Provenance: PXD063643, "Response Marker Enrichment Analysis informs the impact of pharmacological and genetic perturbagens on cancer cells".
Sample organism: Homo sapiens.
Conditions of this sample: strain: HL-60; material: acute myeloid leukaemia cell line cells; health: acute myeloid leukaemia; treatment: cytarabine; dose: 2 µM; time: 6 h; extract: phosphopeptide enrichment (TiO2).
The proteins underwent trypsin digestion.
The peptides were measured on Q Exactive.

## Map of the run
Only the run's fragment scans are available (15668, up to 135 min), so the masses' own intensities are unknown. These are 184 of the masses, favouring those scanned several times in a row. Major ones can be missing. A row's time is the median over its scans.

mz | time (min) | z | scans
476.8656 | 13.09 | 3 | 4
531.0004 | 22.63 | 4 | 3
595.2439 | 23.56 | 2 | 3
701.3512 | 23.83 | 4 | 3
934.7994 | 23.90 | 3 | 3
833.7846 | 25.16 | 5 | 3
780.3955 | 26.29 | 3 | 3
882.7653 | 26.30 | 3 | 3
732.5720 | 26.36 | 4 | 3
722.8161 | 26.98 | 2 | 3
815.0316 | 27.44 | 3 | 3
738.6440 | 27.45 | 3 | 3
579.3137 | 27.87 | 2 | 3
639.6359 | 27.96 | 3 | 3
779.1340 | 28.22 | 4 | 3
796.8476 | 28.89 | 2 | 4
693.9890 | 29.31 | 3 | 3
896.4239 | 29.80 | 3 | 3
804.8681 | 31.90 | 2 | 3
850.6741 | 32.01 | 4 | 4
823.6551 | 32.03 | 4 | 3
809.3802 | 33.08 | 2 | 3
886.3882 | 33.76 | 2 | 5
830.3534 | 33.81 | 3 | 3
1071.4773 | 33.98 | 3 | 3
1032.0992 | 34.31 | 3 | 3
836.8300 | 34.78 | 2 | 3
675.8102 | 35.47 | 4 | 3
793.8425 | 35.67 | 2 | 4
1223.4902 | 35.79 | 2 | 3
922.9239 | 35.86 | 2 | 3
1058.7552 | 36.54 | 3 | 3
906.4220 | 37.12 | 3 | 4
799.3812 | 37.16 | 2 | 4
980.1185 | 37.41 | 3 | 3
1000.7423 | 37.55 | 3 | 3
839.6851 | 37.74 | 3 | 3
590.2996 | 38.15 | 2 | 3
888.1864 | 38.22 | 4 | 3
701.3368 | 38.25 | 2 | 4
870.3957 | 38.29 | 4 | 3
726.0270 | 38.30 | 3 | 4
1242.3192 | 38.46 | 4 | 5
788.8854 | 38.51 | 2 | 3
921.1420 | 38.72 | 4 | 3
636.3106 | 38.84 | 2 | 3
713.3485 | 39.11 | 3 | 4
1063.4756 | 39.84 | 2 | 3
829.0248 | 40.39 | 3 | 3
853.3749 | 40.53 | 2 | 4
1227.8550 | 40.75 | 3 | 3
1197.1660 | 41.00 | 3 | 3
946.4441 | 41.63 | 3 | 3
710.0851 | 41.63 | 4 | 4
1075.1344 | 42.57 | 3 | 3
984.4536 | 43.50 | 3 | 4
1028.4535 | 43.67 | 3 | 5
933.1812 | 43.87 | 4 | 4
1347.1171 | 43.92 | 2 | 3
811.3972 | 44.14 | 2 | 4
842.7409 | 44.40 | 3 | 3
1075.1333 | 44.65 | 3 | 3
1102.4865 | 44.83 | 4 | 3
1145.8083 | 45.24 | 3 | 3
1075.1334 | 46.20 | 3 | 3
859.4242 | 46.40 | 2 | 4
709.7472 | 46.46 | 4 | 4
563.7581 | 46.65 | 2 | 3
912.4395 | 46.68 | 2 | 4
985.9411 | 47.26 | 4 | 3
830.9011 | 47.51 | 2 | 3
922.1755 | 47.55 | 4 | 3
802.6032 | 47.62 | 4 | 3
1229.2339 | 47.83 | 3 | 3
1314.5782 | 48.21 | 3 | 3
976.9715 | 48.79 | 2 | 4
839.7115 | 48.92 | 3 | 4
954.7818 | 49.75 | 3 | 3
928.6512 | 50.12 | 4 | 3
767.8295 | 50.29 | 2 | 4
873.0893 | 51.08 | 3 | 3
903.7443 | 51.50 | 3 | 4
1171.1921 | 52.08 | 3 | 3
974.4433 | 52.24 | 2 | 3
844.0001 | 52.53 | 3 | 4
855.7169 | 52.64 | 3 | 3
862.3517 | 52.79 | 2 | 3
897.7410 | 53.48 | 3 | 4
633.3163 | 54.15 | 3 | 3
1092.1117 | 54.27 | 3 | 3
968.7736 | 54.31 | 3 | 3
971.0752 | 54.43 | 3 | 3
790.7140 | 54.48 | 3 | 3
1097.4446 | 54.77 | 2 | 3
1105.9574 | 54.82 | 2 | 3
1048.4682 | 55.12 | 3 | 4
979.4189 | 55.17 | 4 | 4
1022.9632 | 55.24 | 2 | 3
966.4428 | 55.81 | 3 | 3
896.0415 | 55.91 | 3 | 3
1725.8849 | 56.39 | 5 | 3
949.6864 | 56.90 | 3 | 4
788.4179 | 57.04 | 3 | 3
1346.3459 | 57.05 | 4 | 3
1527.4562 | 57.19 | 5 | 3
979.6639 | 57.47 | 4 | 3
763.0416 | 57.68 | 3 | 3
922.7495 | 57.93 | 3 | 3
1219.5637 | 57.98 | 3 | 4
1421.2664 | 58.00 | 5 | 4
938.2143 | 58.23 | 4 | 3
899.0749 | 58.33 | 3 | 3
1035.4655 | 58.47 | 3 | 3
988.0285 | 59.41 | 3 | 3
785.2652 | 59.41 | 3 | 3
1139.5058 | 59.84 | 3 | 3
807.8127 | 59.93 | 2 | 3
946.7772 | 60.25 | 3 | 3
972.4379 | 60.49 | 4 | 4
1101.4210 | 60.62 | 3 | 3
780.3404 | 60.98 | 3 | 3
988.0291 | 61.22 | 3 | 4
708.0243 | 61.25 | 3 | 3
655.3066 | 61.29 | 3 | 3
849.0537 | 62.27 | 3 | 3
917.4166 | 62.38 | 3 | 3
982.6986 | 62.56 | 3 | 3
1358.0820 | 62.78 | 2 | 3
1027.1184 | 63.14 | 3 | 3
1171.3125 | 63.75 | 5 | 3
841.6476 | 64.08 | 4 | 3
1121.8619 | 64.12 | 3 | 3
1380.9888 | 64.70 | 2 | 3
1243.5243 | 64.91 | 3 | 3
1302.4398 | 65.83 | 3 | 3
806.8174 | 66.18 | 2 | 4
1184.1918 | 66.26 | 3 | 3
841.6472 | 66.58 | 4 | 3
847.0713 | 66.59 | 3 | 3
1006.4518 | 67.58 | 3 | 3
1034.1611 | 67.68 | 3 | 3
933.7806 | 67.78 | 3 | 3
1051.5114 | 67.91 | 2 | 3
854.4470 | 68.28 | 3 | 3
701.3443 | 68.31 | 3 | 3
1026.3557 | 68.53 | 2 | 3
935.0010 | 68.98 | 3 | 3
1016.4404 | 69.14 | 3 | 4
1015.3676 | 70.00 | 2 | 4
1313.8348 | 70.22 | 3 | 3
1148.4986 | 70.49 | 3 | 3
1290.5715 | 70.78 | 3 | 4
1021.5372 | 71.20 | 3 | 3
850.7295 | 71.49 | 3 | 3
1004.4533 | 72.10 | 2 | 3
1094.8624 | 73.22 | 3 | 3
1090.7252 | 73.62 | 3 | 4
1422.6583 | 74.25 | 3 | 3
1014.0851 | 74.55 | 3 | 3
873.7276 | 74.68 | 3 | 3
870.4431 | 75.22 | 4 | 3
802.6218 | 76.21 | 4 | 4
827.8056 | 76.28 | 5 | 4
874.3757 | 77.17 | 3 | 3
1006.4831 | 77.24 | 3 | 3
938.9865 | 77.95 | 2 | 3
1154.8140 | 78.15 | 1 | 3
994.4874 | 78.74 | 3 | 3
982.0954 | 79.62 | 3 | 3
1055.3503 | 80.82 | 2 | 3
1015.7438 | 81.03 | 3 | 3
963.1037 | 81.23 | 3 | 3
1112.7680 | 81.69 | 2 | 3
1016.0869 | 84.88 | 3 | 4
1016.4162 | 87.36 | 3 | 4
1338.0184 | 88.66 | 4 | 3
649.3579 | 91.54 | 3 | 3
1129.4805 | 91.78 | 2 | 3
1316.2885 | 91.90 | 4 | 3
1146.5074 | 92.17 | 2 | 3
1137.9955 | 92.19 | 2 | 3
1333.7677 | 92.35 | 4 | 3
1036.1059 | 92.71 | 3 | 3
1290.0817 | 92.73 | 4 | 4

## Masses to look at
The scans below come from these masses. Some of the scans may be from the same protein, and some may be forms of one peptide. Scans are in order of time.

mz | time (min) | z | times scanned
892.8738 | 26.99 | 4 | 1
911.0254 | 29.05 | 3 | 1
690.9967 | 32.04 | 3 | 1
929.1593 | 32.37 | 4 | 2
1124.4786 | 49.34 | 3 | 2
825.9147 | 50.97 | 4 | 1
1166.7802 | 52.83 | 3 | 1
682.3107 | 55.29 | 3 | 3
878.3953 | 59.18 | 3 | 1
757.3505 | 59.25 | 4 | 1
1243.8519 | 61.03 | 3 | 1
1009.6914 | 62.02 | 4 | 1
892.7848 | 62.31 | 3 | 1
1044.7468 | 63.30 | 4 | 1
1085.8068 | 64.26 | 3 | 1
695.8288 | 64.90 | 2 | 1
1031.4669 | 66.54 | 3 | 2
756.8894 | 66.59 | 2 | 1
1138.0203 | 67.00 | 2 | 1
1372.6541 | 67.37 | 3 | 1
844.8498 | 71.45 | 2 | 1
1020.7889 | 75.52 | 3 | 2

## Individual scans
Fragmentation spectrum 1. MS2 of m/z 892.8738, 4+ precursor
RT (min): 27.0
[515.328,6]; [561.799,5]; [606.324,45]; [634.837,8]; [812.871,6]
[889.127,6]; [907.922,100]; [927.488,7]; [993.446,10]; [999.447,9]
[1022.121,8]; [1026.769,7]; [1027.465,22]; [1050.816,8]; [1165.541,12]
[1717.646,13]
Labelled peaks: 515.328 (y4) | 927.488 (y8) | 606.324 (y10++) | 907.922 (y16++) | 1027.465 (y18-H2O++) | 1165.541 (y21-NH3++)
Best hit: S(ph)DTATGGESAGHATSSQEPSGC(cam)SDQRPAEDLNIR
Posterior probability: 10%
Alternatives: SDTATGGESAGHATSS(ph)QEPSGC(cam)SDQRPAEDLNIR, 10%; SDTATGGESAGHATS(ph)SQEPSGC(cam)SDQRPAEDLNIR, 10%; SDTATGGES(ph)AGHATSSQEPSGC(cam)SDQRPAEDLNIR, 10%
Too few site-determining ions to place the modification firmly.
Protein: UBX domain-containing protein 4 (UBXN4, Q92575), if the peptide is right

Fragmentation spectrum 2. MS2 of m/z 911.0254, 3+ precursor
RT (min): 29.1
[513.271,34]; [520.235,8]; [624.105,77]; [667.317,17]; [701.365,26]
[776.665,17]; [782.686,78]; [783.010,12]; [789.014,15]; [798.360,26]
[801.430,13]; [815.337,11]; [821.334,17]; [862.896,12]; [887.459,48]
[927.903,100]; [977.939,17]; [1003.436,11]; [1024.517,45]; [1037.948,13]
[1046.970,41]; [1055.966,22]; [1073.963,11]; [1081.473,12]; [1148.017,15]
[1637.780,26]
Labelled peaks: 701.365 (y7) | 887.459 (y9) | 1024.517 (y10) | 667.317 (y13++) | 798.360 (y15++) | 927.903 (y18++)
Best hit: ATS(ph)PSS(ph)SVSGDFDDGHHSVSTPGPSR
Posterior probability: 20%
Alternatives: ATS(ph)PS(ph)SSVSGDFDDGHHSVSTPGPSR, 20%; ATS(ph)PSSS(ph)VSGDFDDGHHSVSTPGPSR, 15%; AT(ph)S(ph)PSSSVSGDFDDGHHSVSTPGPSR, 10%
Too few site-determining ions to place the modification firmly.
Protein: Protein polybromo-1 (PBRM1, Q86U86), if the peptide is right

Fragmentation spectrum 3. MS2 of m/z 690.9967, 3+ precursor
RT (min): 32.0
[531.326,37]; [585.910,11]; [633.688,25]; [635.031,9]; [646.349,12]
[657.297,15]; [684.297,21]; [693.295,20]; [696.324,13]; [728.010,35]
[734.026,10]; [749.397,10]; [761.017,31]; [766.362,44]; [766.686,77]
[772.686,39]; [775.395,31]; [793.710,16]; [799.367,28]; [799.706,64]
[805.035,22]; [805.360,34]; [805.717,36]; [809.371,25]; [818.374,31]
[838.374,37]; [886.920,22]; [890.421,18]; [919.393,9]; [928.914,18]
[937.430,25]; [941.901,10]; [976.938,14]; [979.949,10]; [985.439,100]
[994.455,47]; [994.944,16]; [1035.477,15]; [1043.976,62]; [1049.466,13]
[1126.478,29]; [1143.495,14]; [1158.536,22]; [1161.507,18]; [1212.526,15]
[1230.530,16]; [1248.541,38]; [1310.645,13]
Labelled peaks: no ion series assigned
Best hit: no confident match

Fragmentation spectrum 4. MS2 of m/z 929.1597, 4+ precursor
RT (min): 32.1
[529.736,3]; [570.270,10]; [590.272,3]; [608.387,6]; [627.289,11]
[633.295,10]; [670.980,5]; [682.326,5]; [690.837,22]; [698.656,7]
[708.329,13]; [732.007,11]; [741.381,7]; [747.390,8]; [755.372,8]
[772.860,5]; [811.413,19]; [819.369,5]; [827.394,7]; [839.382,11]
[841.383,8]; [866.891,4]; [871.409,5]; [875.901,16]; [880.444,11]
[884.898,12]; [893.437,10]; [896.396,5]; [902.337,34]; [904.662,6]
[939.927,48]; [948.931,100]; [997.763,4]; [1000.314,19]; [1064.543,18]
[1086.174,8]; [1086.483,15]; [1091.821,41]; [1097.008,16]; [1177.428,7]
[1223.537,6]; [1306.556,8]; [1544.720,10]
Labelled peaks: 1306.556 (y11) | 608.387 (b6) | 1064.543 (b10) | 1544.720 (b15) | 772.860 (b15++) | 841.383 (b16++) | 884.898 (b17++) | 590.272 (b17+++) | 948.931 (b18++) | 1097.008 (b21++) | 875.901 (b17-H2O++) | 939.927 (b18-H2O++) | 904.662 (parent-H3PO4++++)
Best hit: RLLGPAPEDDGGHNDHSQPQASQDQDSHTLS(ph)PQV
Posterior probability: 40%
Alternatives: RLLGPAPEDDGGHNDHSQPQASQDQDS(ph)HTLSPQV, 10%; RLLGPAPEDDGGHNDHSQPQASQDQDSHT(ph)LSPQV, 5%
Too few site-determining ions to place the modification firmly.
Protein: Zinc finger protein 592 (ZNF592, Q92610), if the peptide is right

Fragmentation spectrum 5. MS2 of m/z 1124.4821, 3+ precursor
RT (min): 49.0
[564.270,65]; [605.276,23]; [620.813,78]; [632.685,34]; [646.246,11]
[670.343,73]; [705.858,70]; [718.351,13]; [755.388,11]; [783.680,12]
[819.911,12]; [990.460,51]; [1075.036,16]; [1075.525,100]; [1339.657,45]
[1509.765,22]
Labelled peaks: 1339.657 (y11) | 670.343 (y11++) | 1509.765 (y13) | 755.388 (y13++) | 605.276 (y10-NH3++)
Best hit: S(ph)WTSAQNAC(cam)S(ph)EHGATLAVIDSEKDMNFLK as its M+1 isotope
Posterior probability: 15%
Alternatives: S(ph)WTS(ph)AQNAC(cam)SEHGATLAVIDSEKDMNFLK as its M+1 isotope, 10%; SWTS(ph)AQNAC(cam)S(ph)EHGATLAVIDSEKDMNFLK as its M+1 isotope, 10%; S(ph)WTSAQNAC(cam)SEHGAT(ph)LAVIDSEKDMNFLK as its M+1 isotope, 5%
Too few site-determining ions to place the modification firmly.
Protein: Early activation antigen CD69 (CD69, Q07108), if the peptide is right

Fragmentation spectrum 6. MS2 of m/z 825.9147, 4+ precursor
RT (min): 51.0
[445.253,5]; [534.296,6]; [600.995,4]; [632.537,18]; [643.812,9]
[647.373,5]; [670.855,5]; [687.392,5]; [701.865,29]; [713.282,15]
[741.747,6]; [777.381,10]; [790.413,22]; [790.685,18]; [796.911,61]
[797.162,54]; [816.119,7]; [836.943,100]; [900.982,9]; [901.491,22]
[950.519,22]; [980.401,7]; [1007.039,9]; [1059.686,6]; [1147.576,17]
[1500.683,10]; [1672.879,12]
Labelled peaks: 534.296 (y5) | 647.373 (y6) | 445.253 (y8++) | 1147.576 (y10) | 687.392 (y12++) | 1672.879 (y15) | 836.943 (y15++) | 900.982 (y16++) | 600.995 (y16+++) | 950.519 (y17++) | 741.747 (y20+++) | 713.282 (b7) | 1500.683 (b14) | 980.401 (b10-H3PO4) | 701.865 (b14-H3PO4++)
Best hit: TGSDHTNPTS(ph)PLLVKPSDLLEENKINSSVK
Posterior probability: 75%
Alternatives: TGSDHTNPT(ph)SPLLVKPSDLLEENKINSSVK, 15%
Too few site-determining ions to place the modification firmly.
Protein: RalBP1-associated Eps domain-containing protein 1 (REPS1, Q96D71)

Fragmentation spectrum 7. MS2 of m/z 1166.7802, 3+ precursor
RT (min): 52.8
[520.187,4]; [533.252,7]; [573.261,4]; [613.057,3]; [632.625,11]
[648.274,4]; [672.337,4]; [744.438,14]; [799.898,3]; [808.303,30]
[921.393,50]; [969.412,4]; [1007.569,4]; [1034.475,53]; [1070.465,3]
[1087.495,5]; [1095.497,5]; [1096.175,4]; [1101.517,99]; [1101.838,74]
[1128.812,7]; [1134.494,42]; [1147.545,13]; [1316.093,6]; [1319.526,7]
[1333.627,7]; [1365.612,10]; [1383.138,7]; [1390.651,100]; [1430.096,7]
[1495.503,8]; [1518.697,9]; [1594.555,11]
Labelled peaks: 533.252 (y4) | 648.274 (y5) | 808.303 (y6) | 921.393 (y7) | 1034.475 (y8) | 1147.545 (y9) | 1333.627 (y11) | 1390.651 (y12) | 1518.697 (y13) | 1495.503 (b12-H3PO4) | 1594.555 (b13-H3PO4)
Best hit: DGYET(ph)DHQDYC(cam)EVC(cam)QQGGEIILC(cam)DTC(cam)PR
Posterior probability: 80%
Alternatives: DGYETDHQDY(ph)C(cam)EVC(cam)QQGGEIILC(cam)DTC(cam)PR, 5%
Too few site-determining ions to place the modification firmly.
Protein: Chromodomain-helicase-DNA-binding protein 4 (CHD4, Q14839) (or a close relative)

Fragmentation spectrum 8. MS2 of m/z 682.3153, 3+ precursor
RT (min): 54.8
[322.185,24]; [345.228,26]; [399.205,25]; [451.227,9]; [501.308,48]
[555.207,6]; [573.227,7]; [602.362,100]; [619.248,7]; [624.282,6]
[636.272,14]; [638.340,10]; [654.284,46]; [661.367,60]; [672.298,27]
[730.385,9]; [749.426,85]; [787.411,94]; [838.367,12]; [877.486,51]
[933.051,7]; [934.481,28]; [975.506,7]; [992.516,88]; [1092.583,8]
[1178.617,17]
Labelled peaks: 345.228 (y3) | 501.308 (y5) | 602.362 (y6) | 749.426 (y7) | 877.486 (y8) | 992.516 (y9) | 1178.617 (y11) | 638.340 (y12++) | 975.506 (y9-NH3) | 573.227 (b7-H3PO4) | 672.298 (b8-H3PO4)
Best hit: GSGSQSS(ph)VPSVDQFTGVGIR
Posterior probability: 30%
Alternatives: GSGSQS(ph)SVPSVDQFTGVGIR, 20%; GSGS(ph)QSSVPSVDQFTGVGIR, 20%; GS(ph)GSQSSVPSVDQFTGVGIR, 15%
Too few site-determining ions to place the modification firmly.
Protein: Structural maintenance of chromosomes protein 3 (SMC3, Q9UQE7)

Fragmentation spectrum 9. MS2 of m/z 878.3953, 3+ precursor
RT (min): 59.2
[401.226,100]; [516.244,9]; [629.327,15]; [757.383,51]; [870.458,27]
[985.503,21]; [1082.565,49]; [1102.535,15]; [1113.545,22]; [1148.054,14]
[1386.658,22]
Labelled peaks: 516.244 (y4) | 629.327 (y5) | 757.383 (y6) | 870.458 (y7) | 985.503 (y8) | 1113.545 (y9) | 1386.658 (y11)
Best hit: LQC(cam)S(ph)LDAHEIC(cam)LQDIQLDPER
Posterior probability: 90%
Protein: GA-binding protein alpha chain (GABPA, Q06546)

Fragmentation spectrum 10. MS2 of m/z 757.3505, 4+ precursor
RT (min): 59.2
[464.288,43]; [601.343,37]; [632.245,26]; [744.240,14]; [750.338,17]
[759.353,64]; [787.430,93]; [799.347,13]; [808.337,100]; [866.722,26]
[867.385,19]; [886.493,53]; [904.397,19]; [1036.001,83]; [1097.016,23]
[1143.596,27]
Labelled peaks: 464.288 (y4) | 601.343 (y5) | 787.430 (y6) | 886.493 (y7) | 1143.596 (y9) | 1036.001 (y17++) | 866.722 (y22+++)
Best hit: SLVESVSSS(ph)PNKESNEEEQVWHFLGK
Posterior probability: 35%
Alternatives: SLVES(ph)VSSSPNKESNEEEQVWHFLGK, 20%; SLVESVS(ph)SSPNKESNEEEQVWHFLGK, 15%; S(ph)LVESVSSSPNKESNEEEQVWHFLGK, 15%
Too few site-determining ions to place the modification firmly.
Protein: Inorganic pyrophosphatase 2, mitochondrial (PPA2, Q9H2U2), if the peptide is right

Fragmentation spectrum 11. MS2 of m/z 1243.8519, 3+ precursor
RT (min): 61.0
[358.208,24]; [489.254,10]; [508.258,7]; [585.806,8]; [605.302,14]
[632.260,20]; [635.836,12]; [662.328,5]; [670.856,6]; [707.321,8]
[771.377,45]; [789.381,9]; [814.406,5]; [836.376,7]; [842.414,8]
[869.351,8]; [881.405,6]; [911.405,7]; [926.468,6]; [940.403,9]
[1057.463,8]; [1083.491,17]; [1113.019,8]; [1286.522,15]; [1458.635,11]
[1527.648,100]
Labelled peaks: 358.208 (y3) | 489.254 (y4) | 707.321 (y6) | 836.376 (y7) | 508.258 (b5) | 881.405 (b9) | 1083.491 (b11) | 1527.648 (b15) | 911.405 (y16-H3PO4++) | 662.328 (b7-H2O)
Best hit: ALHGEATNSMASDNQPEGMIS(ph)ESLDN(deam)LESMMPNK
Posterior probability: 35%
Alternatives: ALHGEATNSMASDNQPEGMISES(ph)LDNLESMMPNK as its M+1 isotope, 30%; ALHGEATNSMASDNQPEGMIS(ph)ESLDNLESMMPNK as its M+1 isotope, 20%
Protein: Double-stranded RNA-specific adenosine deaminase (ADAR, P55265)

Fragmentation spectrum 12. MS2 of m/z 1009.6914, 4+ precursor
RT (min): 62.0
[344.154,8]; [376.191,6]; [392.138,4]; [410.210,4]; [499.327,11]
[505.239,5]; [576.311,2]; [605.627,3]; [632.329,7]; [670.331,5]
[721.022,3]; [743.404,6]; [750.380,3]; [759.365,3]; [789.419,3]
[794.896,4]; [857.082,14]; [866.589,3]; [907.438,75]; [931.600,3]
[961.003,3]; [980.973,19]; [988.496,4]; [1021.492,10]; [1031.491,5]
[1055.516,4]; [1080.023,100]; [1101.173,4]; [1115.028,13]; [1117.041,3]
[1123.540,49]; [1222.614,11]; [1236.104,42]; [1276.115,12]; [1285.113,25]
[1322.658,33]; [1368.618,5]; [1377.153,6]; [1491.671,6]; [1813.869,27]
Labelled peaks: 743.404 (y6) | 1021.492 (y8) | 1322.658 (y11) | 1813.869 (y16) | 907.438 (y16++) | 980.973 (y17++) | 1031.491 (y18++) | 1080.023 (y19++) | 1123.540 (y20++) | 1236.104 (y22++) | 1115.028 (y20-NH3++) | 1276.115 (y23-NH3++)
Best hit: IFDEVMGC(cam)FSDS(ph)PPQSPTFPEAGHTSLYDEDKVPR
Posterior probability: 70%
Alternatives: IFDEVMGC(cam)FS(ph)DSPPQSPTFPEAGHTSLYDEDKVPR, 20%
Too few site-determining ions to place the modification firmly.
Protein: Acetyl-CoA carboxylase 1 (ACACA, Q13085)

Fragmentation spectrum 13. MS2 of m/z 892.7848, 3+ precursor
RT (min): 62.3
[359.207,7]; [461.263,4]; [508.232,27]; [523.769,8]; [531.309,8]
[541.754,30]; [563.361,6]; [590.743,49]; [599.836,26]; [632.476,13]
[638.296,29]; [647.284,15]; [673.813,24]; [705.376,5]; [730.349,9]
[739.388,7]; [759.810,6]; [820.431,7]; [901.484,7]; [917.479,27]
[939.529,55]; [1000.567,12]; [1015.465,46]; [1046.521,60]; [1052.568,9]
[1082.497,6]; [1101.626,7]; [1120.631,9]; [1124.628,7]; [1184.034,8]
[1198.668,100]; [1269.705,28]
Labelled peaks: 531.309 (y5) | 1000.567 (y9) | 1198.668 (y11) | 599.836 (y11++) | 1269.705 (y12) | 590.743 (b12++) | 647.284 (b13++) | 1082.497 (b12-H3PO4) | 541.754 (b12-H3PO4++)
Best hit: AAGGGS(ph)YKGHVDILAPTVQELAALEK as its M+1 isotope
Posterior probability: 85%
Protein: ATP-dependent RNA helicase DDX1 (DDX1, Q92499)

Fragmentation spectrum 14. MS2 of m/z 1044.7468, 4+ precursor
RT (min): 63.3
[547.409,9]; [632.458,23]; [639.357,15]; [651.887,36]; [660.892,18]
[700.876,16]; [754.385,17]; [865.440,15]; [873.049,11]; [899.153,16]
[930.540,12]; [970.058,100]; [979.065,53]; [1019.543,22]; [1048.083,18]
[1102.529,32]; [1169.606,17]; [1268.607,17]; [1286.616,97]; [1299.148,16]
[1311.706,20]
Labelled peaks: no ion series assigned
Best hit: unassigned

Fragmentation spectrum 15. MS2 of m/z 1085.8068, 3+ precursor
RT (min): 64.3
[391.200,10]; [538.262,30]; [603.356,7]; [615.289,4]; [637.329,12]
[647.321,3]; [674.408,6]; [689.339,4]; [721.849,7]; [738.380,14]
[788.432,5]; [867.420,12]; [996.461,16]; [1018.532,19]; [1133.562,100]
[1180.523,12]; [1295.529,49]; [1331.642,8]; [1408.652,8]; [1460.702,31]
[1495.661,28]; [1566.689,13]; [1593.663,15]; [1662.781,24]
Labelled peaks: 391.200 (y3) | 538.262 (y4) | 637.329 (y5) | 738.380 (y6) | 867.420 (y7) | 996.461 (y8) | 603.356 (b5) | 674.408 (b6) | 788.432 (b7) | 1018.532 (b9) | 1133.562 (b10) | 1331.642 (b12) | 1460.702 (b13) | 1662.781 (b15) | 1180.523 (y10-H3PO4) | 1295.529 (y11-H3PO4) | 1495.661 (y13-H3PO4) | 1566.689 (y14-H3PO4) | 721.849 (b13-H2O++)
Best hit: RYGLLANTEDPTEMASLDS(ph)DEETVFESR
Posterior probability: 98%
Protein: Protein FAM174C (FAM174C, Q9BVV8)

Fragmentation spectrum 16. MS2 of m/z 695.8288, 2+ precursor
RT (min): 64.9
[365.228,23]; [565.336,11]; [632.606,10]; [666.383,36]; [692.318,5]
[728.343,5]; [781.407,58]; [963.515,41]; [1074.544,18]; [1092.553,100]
Labelled peaks: 565.336 (y5) | 666.383 (y6) | 781.407 (y7) | 963.515 (y9-H3PO4) | 1092.553 (y10-H3PO4) | 728.343 (b7-H3PO4)
Best hit: SLES(ph)LDTSLFAK
Posterior probability: 90%
Protein: Splicing factor 3A subunit 3 (SF3A3, Q12874)

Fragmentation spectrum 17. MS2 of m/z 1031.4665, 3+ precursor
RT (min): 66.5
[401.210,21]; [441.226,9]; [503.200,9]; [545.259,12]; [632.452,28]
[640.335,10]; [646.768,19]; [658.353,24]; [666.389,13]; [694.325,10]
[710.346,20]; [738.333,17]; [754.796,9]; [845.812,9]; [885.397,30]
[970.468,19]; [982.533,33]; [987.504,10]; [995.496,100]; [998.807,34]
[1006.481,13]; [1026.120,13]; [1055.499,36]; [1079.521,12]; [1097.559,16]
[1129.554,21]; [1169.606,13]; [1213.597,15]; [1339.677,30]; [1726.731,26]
Labelled peaks: 401.210 (y3) | 545.259 (y5) | 658.353 (y6) | 646.768 (y11++) | 754.796 (y13++) | 738.333 (b7) | 885.397 (b8) | 1097.559 (b10) | 640.335 (y6-H2O) | 970.468 (y9-H3PO4) | 1055.499 (y20-H3PO4++) | 1079.521 (b10-H2O) | 998.807 (parent-H3PO4+++)
Best hit: DSLLDGHFVLATLSDTDSHS(ph)QDLGSPER
Posterior probability: 40%
Alternatives: DSLLDGHFVLATLSDTDS(ph)HSQDLGSPER, 25%; DSLLDGHFVLATLSDTDSHSQDLGS(ph)PER, 10%; DSLLDGHFVLATLSDT(ph)DSHSQDLGSPER, 10%
Too few site-determining ions to place the modification firmly.
Protein: Cell cycle checkpoint control protein RAD9A (RAD9A, Q99638)

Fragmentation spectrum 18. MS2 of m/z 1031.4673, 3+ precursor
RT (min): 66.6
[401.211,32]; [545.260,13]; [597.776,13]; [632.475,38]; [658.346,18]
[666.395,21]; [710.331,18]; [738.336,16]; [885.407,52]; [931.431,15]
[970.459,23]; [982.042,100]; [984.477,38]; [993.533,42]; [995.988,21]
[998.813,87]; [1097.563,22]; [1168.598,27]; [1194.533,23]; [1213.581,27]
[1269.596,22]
Labelled peaks: 401.211 (y3) | 545.260 (y5) | 658.346 (y6) | 738.336 (b7) | 885.407 (b8) | 984.477 (b9) | 1097.563 (b10) | 1168.598 (b11) | 970.459 (y9-H3PO4) | 1194.533 (y11-H3PO4) | 597.776 (y11-H3PO4++) | 998.813 (parent-H3PO4+++)
Best hit: DSLLDGHFVLATLSDTDSHS(ph)QDLGSPER
Posterior probability: 75%
Alternatives: DSLLDGHFVLATLSDTDS(ph)HSQDLGSPER, 10%
Too few site-determining ions to place the modification firmly.
Protein: Cell cycle checkpoint control protein RAD9A (RAD9A, Q99638)

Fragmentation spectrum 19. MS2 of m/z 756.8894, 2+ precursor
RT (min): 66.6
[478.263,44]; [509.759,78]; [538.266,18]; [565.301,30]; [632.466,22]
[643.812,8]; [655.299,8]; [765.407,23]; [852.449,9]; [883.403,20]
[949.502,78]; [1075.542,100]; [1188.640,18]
Labelled peaks: 478.263 (y4) | 565.301 (y5) | 765.407 (y7) | 852.449 (y8) | 949.502 (y9) | 643.812 (y12++) | 509.759 (y10-H3PO4++) | 1075.542 (y11-H3PO4) | 538.266 (y11-H3PO4++) | 1188.640 (y12-H3PO4)
Best hit: LLLGS(ph)PSSLSPFSK
Posterior probability: 99%
Protein: BCL11 transcription factor A (BCL11A, Q9H165)

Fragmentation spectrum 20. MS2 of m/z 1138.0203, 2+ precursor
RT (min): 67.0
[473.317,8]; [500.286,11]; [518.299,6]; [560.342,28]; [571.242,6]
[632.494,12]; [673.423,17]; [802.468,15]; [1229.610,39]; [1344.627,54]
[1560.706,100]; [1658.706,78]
Labelled peaks: 473.317 (y4) | 560.342 (y5) | 673.423 (y6) | 802.468 (y7) | 1658.706 (y14) | 518.299 (b5) | 1229.610 (y11-H3PO4) | 1344.627 (y12-H3PO4) | 1560.706 (y14-H3PO4) | 500.286 (b5-H2O)
Best hit: FIIGSVSEDNS(ph)EDEISNLVK
Posterior probability: 90%
Protein: Acetyl-CoA carboxylase 1 (ACACA, Q13085)

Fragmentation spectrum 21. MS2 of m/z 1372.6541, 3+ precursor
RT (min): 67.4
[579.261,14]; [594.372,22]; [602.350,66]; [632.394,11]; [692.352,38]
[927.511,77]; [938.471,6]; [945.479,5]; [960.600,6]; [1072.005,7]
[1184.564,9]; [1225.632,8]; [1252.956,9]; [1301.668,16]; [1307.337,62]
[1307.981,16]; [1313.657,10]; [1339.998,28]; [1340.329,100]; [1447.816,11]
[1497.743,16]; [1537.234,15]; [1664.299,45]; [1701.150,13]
Labelled peaks: 602.350 (y6) | 927.511 (y9) | 1664.299 (y30++) | 579.261 (b5) | 692.352 (b6) | 945.479 (b9) | 1537.234 (y28-H3PO4++) | 594.372 (b6-H3PO4) | 960.600 (b10-H3PO4) | 1313.657 (b13-H3PO4) | 1339.998 (parent-H3PO4+++) | 1340.329 (parent-H3PO4+++ isotope)
Best hit: RAS(ph)AILPGVLGS(ph)ETLSNEVFQESEEEKQPEVPSSLAK
Posterior probability: 20%
Alternatives: RAS(ph)AILPGVLGSETLSNEVFQES(ph)EEEKQPEVPSSLAK, 20%; RAS(ph)AILPGVLGSETLS(ph)NEVFQESEEEKQPEVPSSLAK, 10%; RAS(ph)AILPGVLGSET(ph)LSNEVFQESEEEKQPEVPSSLAK, 5%
Too few site-determining ions to place the modification firmly.
Protein: Protein Niban 1 (NIBAN1, Q9BZQ8), if the peptide is right

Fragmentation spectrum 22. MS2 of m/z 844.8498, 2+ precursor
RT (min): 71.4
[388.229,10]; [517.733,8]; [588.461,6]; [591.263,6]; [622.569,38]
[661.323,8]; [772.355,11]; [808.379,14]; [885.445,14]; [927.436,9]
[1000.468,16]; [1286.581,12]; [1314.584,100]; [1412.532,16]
Labelled peaks: 772.355 (y6) | 885.445 (y7) | 1000.468 (y8) | 1412.532 (y12) | 1314.584 (y12-H3PO4) | 591.263 (b6-H3PO4)
Best hit: YLGGS(ph)MDLSTFDFR
Posterior probability: 90%
Protein: Methyl-CpG-binding domain protein 3 (MBD3, O95983)

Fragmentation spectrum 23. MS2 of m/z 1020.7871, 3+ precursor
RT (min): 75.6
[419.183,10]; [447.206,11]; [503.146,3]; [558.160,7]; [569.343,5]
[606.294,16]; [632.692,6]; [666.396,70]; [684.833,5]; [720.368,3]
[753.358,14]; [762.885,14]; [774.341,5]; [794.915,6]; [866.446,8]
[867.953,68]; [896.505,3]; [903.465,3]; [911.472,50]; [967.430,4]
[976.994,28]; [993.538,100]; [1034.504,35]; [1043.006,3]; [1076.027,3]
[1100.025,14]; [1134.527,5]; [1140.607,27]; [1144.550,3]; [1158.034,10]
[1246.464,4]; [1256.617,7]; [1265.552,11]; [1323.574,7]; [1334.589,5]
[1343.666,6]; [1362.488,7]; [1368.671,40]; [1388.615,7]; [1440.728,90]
Labelled peaks: no ion series assigned
Best hit: no peptide assigned

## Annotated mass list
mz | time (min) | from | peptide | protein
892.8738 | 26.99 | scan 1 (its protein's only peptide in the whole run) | S(ph)DTATGGESAGHATSSQEPSGC(cam)SDQRPAEDLNIR (only a guess) | UBXN4, if the peptide is right (rests on one peptide)
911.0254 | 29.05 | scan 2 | ATS(ph)PSS(ph)SVSGDFDDGHHSVSTPGPSR (only a guess) | PBRM1, if the peptide is right
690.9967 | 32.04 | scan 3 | unlabelled | -
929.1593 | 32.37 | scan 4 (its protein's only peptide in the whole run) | RLLGPAPEDDGGHNDHSQPQASQDQDSHTLS(ph)PQV (only a guess) | ZNF592, if the peptide is right (rests on one peptide)
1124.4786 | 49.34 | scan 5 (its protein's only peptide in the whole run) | S(ph)WTSAQNAC(cam)S(ph)EHGATLAVIDSEKDMNFLK as its M+1 isotope (only a guess) | CD69, if the peptide is right (rests on one peptide)
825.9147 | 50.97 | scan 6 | TGSDHTNPTS(ph)PLLVKPSDLLEENKINSSVK (site uncertain) | REPS1
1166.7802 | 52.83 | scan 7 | DGYET(ph)DHQDYC(cam)EVC(cam)QQGGEIILC(cam)DTC(cam)PR (site uncertain) | CHD4 (or a close relative)
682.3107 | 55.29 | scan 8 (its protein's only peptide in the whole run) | GSGSQSS(ph)VPSVDQFTGVGIR (site uncertain) | SMC3 (rests on one peptide)
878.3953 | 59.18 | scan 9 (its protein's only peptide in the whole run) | LQC(cam)S(ph)LDAHEIC(cam)LQDIQLDPER | GABPA (rests on one peptide)
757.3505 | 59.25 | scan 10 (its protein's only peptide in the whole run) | SLVESVSSS(ph)PNKESNEEEQVWHFLGK (only a guess) | PPA2, if the peptide is right (rests on one peptide)
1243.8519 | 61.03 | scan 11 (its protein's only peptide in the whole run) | ALHGEATNSMASDNQPEGMIS(ph)ESLDN(deam)LESMMPNK (modification uncertain) | ADAR (rests on one peptide)
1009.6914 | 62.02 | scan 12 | IFDEVMGC(cam)FSDS(ph)PPQSPTFPEAGHTSLYDEDKVPR (site uncertain) | ACACA
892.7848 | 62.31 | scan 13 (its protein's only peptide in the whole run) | AAGGGS(ph)YKGHVDILAPTVQELAALEK as its M+1 isotope | DDX1 (rests on one peptide)
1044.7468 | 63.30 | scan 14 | unlabelled | -
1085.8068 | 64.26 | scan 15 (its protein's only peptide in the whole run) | RYGLLANTEDPTEMASLDS(ph)DEETVFESR | FAM174C (rests on one peptide)
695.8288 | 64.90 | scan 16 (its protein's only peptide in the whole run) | SLES(ph)LDTSLFAK | SF3A3 (rests on one peptide)
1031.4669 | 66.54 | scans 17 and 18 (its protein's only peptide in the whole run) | DSLLDGHFVLATLSDTDSHS(ph)QDLGSPER (site uncertain) | RAD9A (rests on one peptide)
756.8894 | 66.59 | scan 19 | LLLGS(ph)PSSLSPFSK | BCL11A
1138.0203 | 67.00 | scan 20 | FIIGSVSEDNS(ph)EDEISNLVK | ACACA
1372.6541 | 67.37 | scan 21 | RAS(ph)AILPGVLGS(ph)ETLSNEVFQESEEEKQPEVPSSLAK (only a guess) | NIBAN1, if the peptide is right
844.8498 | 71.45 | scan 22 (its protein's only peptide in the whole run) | YLGGS(ph)MDLSTFDFR | MBD3 (rests on one peptide)
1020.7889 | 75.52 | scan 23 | unlabelled | -

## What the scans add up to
- Scans 12 and 20: 2 peptides of Acetyl-CoA carboxylase 1 (ACACA, Q13085). These scans cover residues 19-38 and 1248-1282 of its 2346 residues.